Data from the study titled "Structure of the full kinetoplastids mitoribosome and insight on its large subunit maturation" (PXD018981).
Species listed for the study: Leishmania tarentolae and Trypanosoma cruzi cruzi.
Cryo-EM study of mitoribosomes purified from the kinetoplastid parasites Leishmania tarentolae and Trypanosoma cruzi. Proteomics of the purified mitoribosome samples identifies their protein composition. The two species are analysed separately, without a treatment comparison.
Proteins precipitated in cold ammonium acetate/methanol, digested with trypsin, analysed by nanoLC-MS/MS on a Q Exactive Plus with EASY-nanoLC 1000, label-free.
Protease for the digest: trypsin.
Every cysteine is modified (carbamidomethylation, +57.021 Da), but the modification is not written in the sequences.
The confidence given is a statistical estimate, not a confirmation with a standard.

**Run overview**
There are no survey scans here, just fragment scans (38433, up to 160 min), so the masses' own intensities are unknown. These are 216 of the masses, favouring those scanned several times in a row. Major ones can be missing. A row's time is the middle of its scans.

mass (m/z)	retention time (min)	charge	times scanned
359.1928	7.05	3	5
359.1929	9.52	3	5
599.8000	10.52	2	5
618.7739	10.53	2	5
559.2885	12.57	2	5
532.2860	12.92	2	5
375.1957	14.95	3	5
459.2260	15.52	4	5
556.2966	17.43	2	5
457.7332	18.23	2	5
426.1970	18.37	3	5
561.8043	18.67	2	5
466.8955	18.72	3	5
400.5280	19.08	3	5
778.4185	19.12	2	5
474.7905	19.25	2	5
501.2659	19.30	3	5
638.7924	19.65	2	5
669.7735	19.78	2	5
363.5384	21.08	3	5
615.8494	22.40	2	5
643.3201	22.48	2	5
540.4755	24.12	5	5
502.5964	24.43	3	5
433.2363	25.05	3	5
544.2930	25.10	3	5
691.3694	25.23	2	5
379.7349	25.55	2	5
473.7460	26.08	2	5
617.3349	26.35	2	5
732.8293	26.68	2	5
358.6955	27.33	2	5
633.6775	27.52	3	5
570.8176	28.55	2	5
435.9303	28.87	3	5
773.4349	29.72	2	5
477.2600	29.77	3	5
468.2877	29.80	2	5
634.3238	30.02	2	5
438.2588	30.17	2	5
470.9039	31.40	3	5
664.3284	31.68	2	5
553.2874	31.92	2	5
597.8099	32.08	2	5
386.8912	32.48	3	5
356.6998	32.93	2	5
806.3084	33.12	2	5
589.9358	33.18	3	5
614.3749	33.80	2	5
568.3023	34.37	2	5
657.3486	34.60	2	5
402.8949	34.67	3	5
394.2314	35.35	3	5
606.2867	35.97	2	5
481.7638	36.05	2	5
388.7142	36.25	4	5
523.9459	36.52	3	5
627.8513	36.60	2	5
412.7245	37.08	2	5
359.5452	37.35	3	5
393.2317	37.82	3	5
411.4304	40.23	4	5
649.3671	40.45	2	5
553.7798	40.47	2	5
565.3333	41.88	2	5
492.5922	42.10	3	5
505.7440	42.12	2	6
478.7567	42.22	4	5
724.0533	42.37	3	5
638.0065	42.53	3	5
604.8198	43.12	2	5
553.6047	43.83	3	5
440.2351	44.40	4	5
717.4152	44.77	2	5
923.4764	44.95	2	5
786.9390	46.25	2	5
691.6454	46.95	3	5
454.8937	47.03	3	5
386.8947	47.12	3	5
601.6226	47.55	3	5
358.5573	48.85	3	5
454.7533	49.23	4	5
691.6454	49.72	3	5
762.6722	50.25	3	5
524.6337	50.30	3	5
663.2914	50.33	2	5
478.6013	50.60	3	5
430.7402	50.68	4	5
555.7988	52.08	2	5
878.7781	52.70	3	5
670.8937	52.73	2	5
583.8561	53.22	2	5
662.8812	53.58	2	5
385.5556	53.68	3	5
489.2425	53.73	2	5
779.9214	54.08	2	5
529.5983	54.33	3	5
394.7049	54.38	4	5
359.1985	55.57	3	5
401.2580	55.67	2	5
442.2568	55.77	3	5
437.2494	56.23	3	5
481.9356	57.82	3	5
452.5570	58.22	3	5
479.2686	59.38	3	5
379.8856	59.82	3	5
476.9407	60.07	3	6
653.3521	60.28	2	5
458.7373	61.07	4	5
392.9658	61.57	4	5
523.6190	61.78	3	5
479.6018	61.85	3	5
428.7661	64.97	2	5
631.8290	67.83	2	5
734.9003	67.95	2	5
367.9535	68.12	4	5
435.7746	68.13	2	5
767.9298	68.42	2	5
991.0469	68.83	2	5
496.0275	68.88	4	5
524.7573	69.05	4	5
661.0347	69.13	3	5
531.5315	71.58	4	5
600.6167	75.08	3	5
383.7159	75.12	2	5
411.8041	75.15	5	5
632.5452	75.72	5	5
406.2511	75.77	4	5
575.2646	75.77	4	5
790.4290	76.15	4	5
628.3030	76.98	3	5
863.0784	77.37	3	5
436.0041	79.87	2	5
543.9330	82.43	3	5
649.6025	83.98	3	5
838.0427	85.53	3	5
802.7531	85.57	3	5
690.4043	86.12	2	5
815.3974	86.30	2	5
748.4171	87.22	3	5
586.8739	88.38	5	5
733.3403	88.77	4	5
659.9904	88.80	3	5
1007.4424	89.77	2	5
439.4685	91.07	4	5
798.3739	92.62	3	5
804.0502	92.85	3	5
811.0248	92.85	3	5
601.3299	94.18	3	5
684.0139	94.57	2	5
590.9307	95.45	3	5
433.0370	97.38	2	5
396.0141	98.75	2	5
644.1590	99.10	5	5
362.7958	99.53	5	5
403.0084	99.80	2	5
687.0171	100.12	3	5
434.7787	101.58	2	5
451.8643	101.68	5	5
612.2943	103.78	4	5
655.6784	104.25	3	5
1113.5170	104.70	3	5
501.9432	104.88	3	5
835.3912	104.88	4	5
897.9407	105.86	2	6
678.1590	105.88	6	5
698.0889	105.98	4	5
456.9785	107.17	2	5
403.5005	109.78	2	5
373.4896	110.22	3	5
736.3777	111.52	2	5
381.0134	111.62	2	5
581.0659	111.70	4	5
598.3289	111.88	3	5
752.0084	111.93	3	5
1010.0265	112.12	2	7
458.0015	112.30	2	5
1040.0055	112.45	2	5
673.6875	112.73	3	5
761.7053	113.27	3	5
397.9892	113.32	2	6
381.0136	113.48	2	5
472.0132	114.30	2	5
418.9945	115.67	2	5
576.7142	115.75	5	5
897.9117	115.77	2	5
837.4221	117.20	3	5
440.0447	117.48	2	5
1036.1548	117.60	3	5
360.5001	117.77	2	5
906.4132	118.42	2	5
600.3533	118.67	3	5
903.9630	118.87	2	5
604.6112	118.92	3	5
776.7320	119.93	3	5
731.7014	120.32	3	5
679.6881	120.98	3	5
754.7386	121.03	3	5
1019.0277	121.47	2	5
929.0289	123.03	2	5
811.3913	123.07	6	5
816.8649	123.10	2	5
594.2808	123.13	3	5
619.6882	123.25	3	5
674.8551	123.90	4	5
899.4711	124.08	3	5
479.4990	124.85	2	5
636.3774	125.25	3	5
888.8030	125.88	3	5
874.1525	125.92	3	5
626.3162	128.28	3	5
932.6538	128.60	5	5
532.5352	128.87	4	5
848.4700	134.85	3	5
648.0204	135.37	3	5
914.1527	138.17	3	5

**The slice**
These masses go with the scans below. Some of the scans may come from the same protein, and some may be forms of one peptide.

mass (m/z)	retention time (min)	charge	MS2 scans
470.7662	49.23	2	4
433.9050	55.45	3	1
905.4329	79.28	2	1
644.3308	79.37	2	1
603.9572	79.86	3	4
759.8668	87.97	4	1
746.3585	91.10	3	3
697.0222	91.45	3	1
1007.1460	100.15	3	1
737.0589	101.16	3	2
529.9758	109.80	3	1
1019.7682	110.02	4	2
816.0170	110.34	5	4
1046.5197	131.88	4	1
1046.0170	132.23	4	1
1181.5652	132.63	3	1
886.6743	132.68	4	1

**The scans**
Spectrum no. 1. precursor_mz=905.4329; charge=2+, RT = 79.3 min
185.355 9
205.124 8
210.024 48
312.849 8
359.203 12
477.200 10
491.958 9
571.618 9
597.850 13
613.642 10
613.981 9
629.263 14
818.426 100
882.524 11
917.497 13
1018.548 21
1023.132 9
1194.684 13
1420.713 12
Ions assigned: y3 (359.203), b4 (477.200), y7 (818.426), y8 (917.497), y9 (1018.548), y12 (1420.713)
Suggested sequence: YPESWETVPPHQPSR
Posterior probability: 0.90
Protein: Uncharacterized protein (C3747_26g241, A0A2V2X530, Trypanosoma cruzi)

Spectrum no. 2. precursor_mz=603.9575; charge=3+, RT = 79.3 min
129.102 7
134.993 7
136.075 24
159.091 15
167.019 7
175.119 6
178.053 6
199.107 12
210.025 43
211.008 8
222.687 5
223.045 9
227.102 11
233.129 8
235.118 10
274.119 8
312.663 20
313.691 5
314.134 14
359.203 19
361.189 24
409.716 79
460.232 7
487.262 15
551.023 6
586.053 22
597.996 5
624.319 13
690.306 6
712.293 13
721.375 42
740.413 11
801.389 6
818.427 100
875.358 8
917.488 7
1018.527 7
Same neutral mass as scan 1, in a different charge state and at about the same time. Recurring here: that scan's y3, y7 and y8.
Ions assigned: immonium Y (136.075), immonium W (159.091), y1 (175.119), int PE-CO (199.107), int PE (227.102), a2 (233.129), int PH (235.118), int SW (274.119), y5 2+ (312.663), int PES (314.134), y3 (359.203), y6 2+ (361.189), y7 2+ (409.716), int PPHQ (460.232), y4 (487.262), y5 (624.319), y6 (721.375), y7-NH3 (801.389), y7 (818.427), b7-H2O (875.358), y8 (917.488)
Suggested sequence: YPESWETVPPHQPSR
Posterior probability: 0.99
Protein: Uncharacterized protein (C3747_26g241, A0A2V2X530, Trypanosoma cruzi)

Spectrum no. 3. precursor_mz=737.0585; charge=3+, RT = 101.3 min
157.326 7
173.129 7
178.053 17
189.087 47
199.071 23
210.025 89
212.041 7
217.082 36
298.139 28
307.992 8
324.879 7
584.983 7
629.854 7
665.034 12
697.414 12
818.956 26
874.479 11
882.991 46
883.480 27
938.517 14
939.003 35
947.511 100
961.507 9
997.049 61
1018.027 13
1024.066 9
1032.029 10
Ions assigned: a2 (189.087), b2-H2O (199.071), b2 (217.082), b3-H2O (298.139), y16 3+ (665.034), y11 2+ (697.414), y13 2+ (818.956), y14-NH3 2+ (874.479), y14 2+ (882.991), y15-NH3 2+ (939.003), y15 2+ (947.511), y16 2+ (997.049), b17 2+ (1032.029)
Suggested sequence: DTVEQNEALLRRPYYTLK
Posterior probability: 0.90
Protein: Uncharacterized protein (C3747_26g241, A0A2V2X530, Trypanosoma cruzi)

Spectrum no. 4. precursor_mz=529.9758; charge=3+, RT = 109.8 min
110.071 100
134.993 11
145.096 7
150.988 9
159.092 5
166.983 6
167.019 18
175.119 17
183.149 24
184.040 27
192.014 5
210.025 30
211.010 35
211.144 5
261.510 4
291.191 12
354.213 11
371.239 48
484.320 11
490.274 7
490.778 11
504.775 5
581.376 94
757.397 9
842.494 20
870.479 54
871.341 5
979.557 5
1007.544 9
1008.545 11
Ions assigned: immonium H (110.071), a2 (145.096), immonium W (159.092), y1 (175.119), int PL-CO (183.149), int PL (211.144), y5 2+ (291.191), y3-NH3 (354.213), y3 (371.239), y4 (484.320), y5 (581.376), b6 (757.397), b7 (870.479), b8 (1007.544), b8 13C (1008.545)
Suggested sequence: TAWRELLHPLPVR
Posterior probability: 0.99
Protein: Uncharacterized protein (C3747_26g241, A0A2V2X530, Trypanosoma cruzi)

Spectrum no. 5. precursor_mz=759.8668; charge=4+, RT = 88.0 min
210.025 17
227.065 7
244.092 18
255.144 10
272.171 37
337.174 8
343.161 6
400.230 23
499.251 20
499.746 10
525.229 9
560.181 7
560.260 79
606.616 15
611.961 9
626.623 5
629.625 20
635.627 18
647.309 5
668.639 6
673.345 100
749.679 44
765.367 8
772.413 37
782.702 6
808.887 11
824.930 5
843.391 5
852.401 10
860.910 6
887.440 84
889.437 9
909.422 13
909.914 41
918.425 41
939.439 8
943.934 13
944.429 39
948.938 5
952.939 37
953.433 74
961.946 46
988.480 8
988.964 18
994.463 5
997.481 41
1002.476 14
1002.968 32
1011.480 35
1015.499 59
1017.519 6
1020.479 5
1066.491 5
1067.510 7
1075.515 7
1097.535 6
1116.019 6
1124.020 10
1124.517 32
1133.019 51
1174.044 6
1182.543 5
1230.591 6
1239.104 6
Ions assigned: int QD (244.092), y2-NH3 (255.144), y2 (272.171), y5 2+ (337.174), int VQD (343.161), y3 (400.230), y8-H2O 2+ (499.251), b5-H2O (525.229), y4 (560.260), y5 (673.345), b14-NH3 2+ (765.367), y6 (772.413), b15-NH3 2+ (808.887), b16-NH3 2+ (852.401), b16 2+ (860.910), y7 (887.440), b17-H2O 2+ (909.422), b17-NH3 2+ (909.914), b17 2+ (918.425), b18-H2O 2+ (952.939), b18-NH3 2+ (953.433), b18 2+ (961.946), y8-H2O (997.481), b19-H2O 2+ (1002.476), b19-NH3 2+ (1002.968), b19 2+ (1011.480), y8 (1015.499), b20 2+ (1075.515), y9-NH3 (1097.535), b21-H2O 2+ (1124.020), b21-NH3 2+ (1124.517), b21 2+ (1133.019), b22-NH3 2+ (1174.044), b23-NH3 2+ (1230.591), b23 2+ (1239.104)
Suggested sequence: QPTTDTRRPGVYSSSSDSVQDVLCQPR
Posterior probability: 0.90
Protein: Uncharacterized protein (C3747_26g241, A0A2V2X530, Trypanosoma cruzi)

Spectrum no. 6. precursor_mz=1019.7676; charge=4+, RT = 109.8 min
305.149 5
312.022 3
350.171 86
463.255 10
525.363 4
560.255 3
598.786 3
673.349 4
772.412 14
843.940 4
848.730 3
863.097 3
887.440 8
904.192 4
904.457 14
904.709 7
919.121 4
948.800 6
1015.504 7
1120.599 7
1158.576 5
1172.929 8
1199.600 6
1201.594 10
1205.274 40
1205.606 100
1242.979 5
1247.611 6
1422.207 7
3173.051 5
Relative to scan 5, this peptide measures about 1039.60 Da heavier. Recurring here: that scan's y4, y5, y6, y7 and y8.
Ions assigned: b3 (350.171), b4 (463.255), y4 (560.255), y5 (673.349), y6 (772.412), y7 (887.440), y8 (1015.504), b33 3+ (1172.929), y10 (1201.594), y33 3+ (1205.274), y33 3+ 13C (1205.606), y34 3+ (1242.979), y22 2+ (1247.611)
Suggested sequence: SYVLPPVVGKQPTTDTRRPGVYSSSSDSVQDVLCQPR
Posterior probability: 0.90
Protein: Uncharacterized protein (C3747_26g241, A0A2V2X530, Trypanosoma cruzi)

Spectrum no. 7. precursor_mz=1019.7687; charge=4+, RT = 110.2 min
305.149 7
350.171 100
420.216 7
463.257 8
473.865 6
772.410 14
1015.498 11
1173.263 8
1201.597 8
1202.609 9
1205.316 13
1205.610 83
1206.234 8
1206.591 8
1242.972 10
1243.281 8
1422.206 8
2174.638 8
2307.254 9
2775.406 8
The same precursor as scan 6 and at about the same time. The peaks in common include that scan's b3, b4, y6, y8, y10 and y34 3+.
Ions assigned: b3 (350.171), b4 (463.257), y6 (772.410), y8 (1015.498), y10 (1201.597), y10 13C (1202.609), y34 3+ (1242.972)
Suggested sequence: SYVLPPVVGKQPTTDTRRPGVYSSSSDSVQDVLCQPR
Posterior probability: 0.60
Protein: Uncharacterized protein (C3747_26g241, A0A2V2X530, Trypanosoma cruzi), if the peptide is right

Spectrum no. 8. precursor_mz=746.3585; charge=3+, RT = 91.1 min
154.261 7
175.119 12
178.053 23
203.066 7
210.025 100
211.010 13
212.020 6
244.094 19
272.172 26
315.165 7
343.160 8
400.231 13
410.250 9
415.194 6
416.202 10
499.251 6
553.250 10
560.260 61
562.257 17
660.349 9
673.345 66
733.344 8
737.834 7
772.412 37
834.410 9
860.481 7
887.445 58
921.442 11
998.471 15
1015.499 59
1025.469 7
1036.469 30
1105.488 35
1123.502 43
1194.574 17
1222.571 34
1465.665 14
Compared with scan 5, the neutral mass is about 799.38 Da lighter. Recurring here: that scan's y2, y3, y4, y5, y6, y7 and y8. Moved by the same mass, divided by the ion's charge: scan 5's b18 2+ to 562.257 (b11 2+ here).
Ions assigned: y1 (175.119), int SD (203.066), int QD (244.094), y2 (272.172), int SVQ (315.165), int VQD (343.160), y3 (400.231), b4 (410.250), y8-H2O 2+ (499.251), b11-H2O 2+ (553.250), y4 (560.260), b11 2+ (562.257), b6 (660.349), y5 (673.345), y6 (772.412), b8 (834.410), y7 (887.445), b9 (921.442), y8-NH3 (998.471), y8 (1015.499), b10 (1036.469), b11-H2O (1105.488), b11 (1123.502), a12 (1194.574), b12 (1222.571), b14 (1465.665)
Suggested sequence: RPGVYSSSSDSVQDVLCQPR
Posterior probability: 0.99
Protein: Uncharacterized protein (C3747_26g241, A0A2V2X530, Trypanosoma cruzi)

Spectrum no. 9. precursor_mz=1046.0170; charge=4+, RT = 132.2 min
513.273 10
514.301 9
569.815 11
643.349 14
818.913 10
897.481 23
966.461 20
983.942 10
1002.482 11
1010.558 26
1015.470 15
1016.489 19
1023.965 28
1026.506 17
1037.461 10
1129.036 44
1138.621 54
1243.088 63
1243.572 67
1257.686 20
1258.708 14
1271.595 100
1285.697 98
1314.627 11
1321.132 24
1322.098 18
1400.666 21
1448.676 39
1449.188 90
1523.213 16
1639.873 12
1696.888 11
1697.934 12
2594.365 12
Ions assigned: b9 2+ (569.815), b10 2+ (643.349), b7 (897.481), b8 (1010.558), y21 2+ (1129.036), b9 (1138.621), y23 2+ (1243.088), y24 2+ (1271.595), b10 (1285.697), y25 2+ (1321.132), y28 2+ (1448.676), y28 2+ 13C (1449.188), b14 (1639.873), b15 (1696.888)
Suggested sequence: LQELREQLQFPGTVGPMPEIMSATGRPAESYTEAYGAR
Posterior probability: 0.60
Protein: Uncharacterized protein (C3747_26g241, A0A2V2X530, Trypanosoma cruzi), if the peptide is right

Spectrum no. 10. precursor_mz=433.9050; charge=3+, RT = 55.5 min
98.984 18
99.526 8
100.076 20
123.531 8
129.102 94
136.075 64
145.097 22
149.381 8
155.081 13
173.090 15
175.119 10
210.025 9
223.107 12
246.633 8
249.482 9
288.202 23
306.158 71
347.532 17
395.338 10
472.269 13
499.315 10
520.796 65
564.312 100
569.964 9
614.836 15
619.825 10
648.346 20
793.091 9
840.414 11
Ions assigned: a2 (145.097), b2-H2O (155.081), b2 (173.090), y1 (175.119), y2 (288.202), y8 3+ (347.532), y7 2+ (472.269), y8 2+ (520.796), y9 2+ (564.312), y10 2+ (614.836)
Suggested sequence: ATSPERLQELR
Posterior probability: 0.99
Protein: Uncharacterized protein (C3747_26g241, A0A2V2X530, Trypanosoma cruzi)

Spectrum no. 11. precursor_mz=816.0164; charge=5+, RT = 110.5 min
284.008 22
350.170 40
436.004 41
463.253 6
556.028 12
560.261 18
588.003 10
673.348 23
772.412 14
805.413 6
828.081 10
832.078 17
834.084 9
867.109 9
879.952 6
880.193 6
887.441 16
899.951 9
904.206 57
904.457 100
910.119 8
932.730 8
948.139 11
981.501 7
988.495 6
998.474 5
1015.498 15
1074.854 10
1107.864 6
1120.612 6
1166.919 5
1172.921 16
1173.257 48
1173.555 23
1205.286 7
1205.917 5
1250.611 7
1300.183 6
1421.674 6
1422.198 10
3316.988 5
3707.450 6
The same neutral mass as scan 6, in a different charge state. Recurring here: that scan's b4, b33 3+, y4, y5, y6, y7, y8 and y33 3+.
Ions assigned: b3 (350.170), b4 (463.253), y4 (560.261), y5 (673.348), y6 (772.412), y22 3+ (832.078), y7 (887.441), y8-NH3 (998.474), y8 (1015.498), b33 3+ (1172.921), b33 3+ 13C (1173.257), y33 3+ (1205.286)
Suggested sequence: SYVLPPVVGKQPTTDTRRPGVYSSSSDSVQDVLCQPR
Posterior probability: 0.60
Protein: Uncharacterized protein (C3747_26g241, A0A2V2X530, Trypanosoma cruzi), if the peptide is right

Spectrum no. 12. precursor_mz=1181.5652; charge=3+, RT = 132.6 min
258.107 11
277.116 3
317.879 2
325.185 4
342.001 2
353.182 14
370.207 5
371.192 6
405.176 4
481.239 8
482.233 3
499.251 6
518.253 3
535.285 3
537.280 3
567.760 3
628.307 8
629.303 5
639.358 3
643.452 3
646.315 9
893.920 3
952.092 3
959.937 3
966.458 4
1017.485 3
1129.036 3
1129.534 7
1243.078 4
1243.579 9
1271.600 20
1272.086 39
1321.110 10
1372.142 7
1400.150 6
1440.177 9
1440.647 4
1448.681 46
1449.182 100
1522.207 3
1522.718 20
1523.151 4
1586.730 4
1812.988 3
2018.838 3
Ions assigned: b2 (258.107), b3-H2O (353.182), int QLQ (370.207), b3 (371.192), b4-H2O (481.239), b4-NH3 (482.233), b4 (499.251), y5 (537.280), b5-H2O (628.307), b5-NH3 (629.303), b5 (646.315), y17 2+ (893.920), y21 2+ (1129.036), y21 2+ 13C (1129.534), y23 2+ (1243.078), y23 2+ 13C (1243.579), y24 2+ (1271.600), y25 2+ (1321.110), y27 2+ (1400.150), y28-NH3 2+ (1440.177), y28 2+ (1448.681), y28 2+ 13C (1449.182), y29 2+ (1522.207), y29 2+ 13C (1522.718)
Suggested sequence: EQLQFPGTVGPMPEIMSATGRPAESYTEAYGAR isolated at M+1
Posterior probability: 0.90
Protein: Uncharacterized protein (C3747_26g241, A0A2V2X530, Trypanosoma cruzi)

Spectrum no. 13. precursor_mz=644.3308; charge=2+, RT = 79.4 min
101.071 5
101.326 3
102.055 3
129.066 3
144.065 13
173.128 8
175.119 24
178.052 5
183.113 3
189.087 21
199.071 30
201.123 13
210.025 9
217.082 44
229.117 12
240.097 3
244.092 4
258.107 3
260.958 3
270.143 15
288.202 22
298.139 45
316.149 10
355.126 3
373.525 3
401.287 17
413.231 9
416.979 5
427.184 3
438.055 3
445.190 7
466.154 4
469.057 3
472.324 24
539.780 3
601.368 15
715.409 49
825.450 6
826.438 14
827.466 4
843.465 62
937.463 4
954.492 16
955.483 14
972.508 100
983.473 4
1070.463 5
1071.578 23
Ions assigned: immonium Q (101.071), immonium E (102.055), int TV-CO (173.128), y1 (175.119), int TV-H2O (183.113), a2 (189.087), b2-H2O (199.071), int TV (201.123), b2 (217.082), int VE (229.117), int EQ-H2O (240.097), int NE (244.092), int EQ (258.107), y2 (288.202), b3-H2O (298.139), b3 (316.149), y3 (401.287), y7-H2O 2+ (413.231), b4-H2O (427.184), b4 (445.190), y4 (472.324), y5 (601.368), y6 (715.409), y7-H2O (825.450), y7-NH3 (826.438), y7 (843.465), y8-H2O (954.492), y8-NH3 (955.483), y8 (972.508), y9 (1071.578)
Suggested sequence: DTVEQNEALLR
Posterior probability: 0.99
Protein: Uncharacterized protein (C3747_26g241, A0A2V2X530, Trypanosoma cruzi)

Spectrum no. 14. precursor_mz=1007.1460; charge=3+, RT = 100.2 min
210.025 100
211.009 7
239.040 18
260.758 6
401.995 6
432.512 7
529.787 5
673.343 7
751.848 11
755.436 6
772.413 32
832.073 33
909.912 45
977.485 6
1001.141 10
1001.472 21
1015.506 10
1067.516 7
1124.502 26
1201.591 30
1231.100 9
Against scan 5, this peptide measures about 17.02 Da lighter. Shared peaks include scan 5's y5, y6 and y8. Moved by the same mass, divided by the ion's charge: that scan's b17 2+ to 909.912, b21 2+ to 1124.502.
Ions assigned: y5 (673.343), y6 (772.413), b17 2+ (909.912), parent-H2O 3+ (1001.141), parent-NH3 3+ (1001.472), y8 (1015.506), b21 2+ (1124.502), y10 (1201.591)
Suggested sequence: [-17.0265]-QPTTDTRRPGVYSSSSDSVQDVLCQPR
Posterior probability: 0.60
Protein: Uncharacterized protein (C3747_26g241, A0A2V2X530, Trypanosoma cruzi), if the peptide is right

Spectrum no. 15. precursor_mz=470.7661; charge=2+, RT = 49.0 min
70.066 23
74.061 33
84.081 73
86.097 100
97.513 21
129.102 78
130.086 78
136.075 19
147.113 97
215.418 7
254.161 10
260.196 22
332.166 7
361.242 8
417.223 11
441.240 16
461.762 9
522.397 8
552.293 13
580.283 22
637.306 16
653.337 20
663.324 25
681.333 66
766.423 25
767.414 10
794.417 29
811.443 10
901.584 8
Ions assigned: immonium P (70.066), immonium T (74.061), immonium K-NH3 (84.081), immonium L/I (86.097), y1-H2O (129.102), y1-NH3 (130.086), immonium Y (136.075), y1 (147.113), b2 (254.161), y2 (260.196), b5-H2O 2+ (332.166), y3 (361.242), b3 (417.223), parent-H2O 2+ (461.762), a4 (552.293), b4 (580.283), a5 (653.337), b5-H2O (663.324), b5 (681.333), a6 (766.423), b6 (794.417)
Suggested sequence: RPYYTLK
Posterior probability: 0.99
Protein: Uncharacterized protein (C3747_26g241, A0A2V2X530, Trypanosoma cruzi)

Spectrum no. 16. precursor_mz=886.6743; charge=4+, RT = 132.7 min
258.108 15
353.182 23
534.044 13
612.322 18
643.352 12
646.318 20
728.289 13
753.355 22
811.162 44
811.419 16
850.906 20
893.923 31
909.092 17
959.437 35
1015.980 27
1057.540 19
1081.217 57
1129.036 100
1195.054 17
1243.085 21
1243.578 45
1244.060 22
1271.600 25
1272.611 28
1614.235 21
Ions assigned: b2 (258.108), b3-H2O (353.182), b5 (646.318), y17 2+ (893.923), y18 2+ (959.437), y19 2+ (1015.980), b10 (1057.540), y21 2+ (1129.036), y23 2+ (1243.085), y23 2+ 13C (1243.578), y24 2+ (1271.600)
Suggested sequence: EQLQFPGTVGPMPEIMSATGRPAESYTEAYGAR isolated at M+2
Posterior probability: 0.90
Protein: Uncharacterized protein (C3747_26g241, A0A2V2X530, Trypanosoma cruzi)

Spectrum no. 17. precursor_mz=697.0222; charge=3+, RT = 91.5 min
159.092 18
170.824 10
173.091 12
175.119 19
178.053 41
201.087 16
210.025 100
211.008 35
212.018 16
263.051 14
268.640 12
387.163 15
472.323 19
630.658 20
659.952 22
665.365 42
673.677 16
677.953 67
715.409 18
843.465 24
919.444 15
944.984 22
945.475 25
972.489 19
Against scan 13, the neutral mass is about 801.40 Da heavier. The peaks in common include that scan's y1, y4, y6 and y7.
Ions assigned: immonium W (159.092), a2 (173.091), y1 (175.119), b2 (201.087), b3 (387.163), y4 (472.323), y6 (715.409), y7 (843.465), y15 2+ (944.984)
Suggested sequence: AEWMKRDTVEQNEALLR
Posterior probability: 0.90
Protein: Uncharacterized protein (C3747_26g241, A0A2V2X530, Trypanosoma cruzi)

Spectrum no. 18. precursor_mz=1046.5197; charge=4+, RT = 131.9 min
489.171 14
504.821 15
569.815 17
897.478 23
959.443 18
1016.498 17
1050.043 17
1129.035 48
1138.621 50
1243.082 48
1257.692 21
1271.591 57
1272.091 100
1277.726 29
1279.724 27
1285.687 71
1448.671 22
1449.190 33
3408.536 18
Ions assigned: b9 2+ (569.815), b7 (897.478), y18 2+ (959.443), y21 2+ (1129.035), b9 (1138.621), y23 2+ (1243.082), a10 (1257.692), y24 2+ (1271.591), y24 2+ 13C (1272.091), b10 (1285.687)
Suggested sequence: LQELREQLQFPGTVGPMPEIMSATGRPAESYTEAYGAR isolated at M+2
Posterior probability: 0.60
Protein: Uncharacterized protein (C3747_26g241, A0A2V2X530, Trypanosoma cruzi), if the peptide is right

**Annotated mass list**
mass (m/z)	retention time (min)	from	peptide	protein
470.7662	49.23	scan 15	RPYYTLK	Uncharacterized protein (A0A2V2X530)
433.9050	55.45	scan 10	ATSPERLQELR	Uncharacterized protein (A0A2V2X530)
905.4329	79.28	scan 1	YPESWETVPPHQPSR	Uncharacterized protein (A0A2V2X530)
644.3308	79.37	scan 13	DTVEQNEALLR	Uncharacterized protein (A0A2V2X530)
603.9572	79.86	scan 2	YPESWETVPPHQPSR	Uncharacterized protein (A0A2V2X530)
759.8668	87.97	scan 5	QPTTDTRRPGVYSSSSDSVQDVLCQPR	Uncharacterized protein (A0A2V2X530)
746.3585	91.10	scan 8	RPGVYSSSSDSVQDVLCQPR	Uncharacterized protein (A0A2V2X530)
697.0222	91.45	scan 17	AEWMKRDTVEQNEALLR	Uncharacterized protein (A0A2V2X530)
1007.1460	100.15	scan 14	[-17.0265]-QPTTDTRRPGVYSSSSDSVQDVLCQPR (uncertain)	Uncharacterized protein (A0A2V2X530), if the peptide is right
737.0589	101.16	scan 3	DTVEQNEALLRRPYYTLK	Uncharacterized protein (A0A2V2X530)
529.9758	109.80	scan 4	TAWRELLHPLPVR	Uncharacterized protein (A0A2V2X530)
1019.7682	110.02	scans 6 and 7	SYVLPPVVGKQPTTDTRRPGVYSSSSDSVQDVLCQPR	Uncharacterized protein (A0A2V2X530)
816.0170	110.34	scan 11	SYVLPPVVGKQPTTDTRRPGVYSSSSDSVQDVLCQPR (uncertain)	Uncharacterized protein (A0A2V2X530), if the peptide is right
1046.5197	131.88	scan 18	LQELREQLQFPGTVGPMPEIMSATGRPAESYTEAYGAR isolated at M+2 (uncertain)	Uncharacterized protein (A0A2V2X530), if the peptide is right
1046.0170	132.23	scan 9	LQELREQLQFPGTVGPMPEIMSATGRPAESYTEAYGAR (uncertain)	Uncharacterized protein (A0A2V2X530), if the peptide is right
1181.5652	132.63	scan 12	EQLQFPGTVGPMPEIMSATGRPAESYTEAYGAR isolated at M+1	Uncharacterized protein (A0A2V2X530)
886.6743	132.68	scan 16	EQLQFPGTVGPMPEIMSATGRPAESYTEAYGAR isolated at M+2	Uncharacterized protein (A0A2V2X530)

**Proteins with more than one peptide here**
- Scans 1, 2, 3, 4, 5, 6, 8, 10, 12, 13, 15, 16 and 17: 11 peptides of Uncharacterized protein (C3747_26g241, A0A2V2X530, Trypanosoma cruzi). These scans cover residues 13-25, 29-89, 91-134 and 139-153 of its 156 residues. Scans 7, 9, 11, 14 and 18 may belong here too.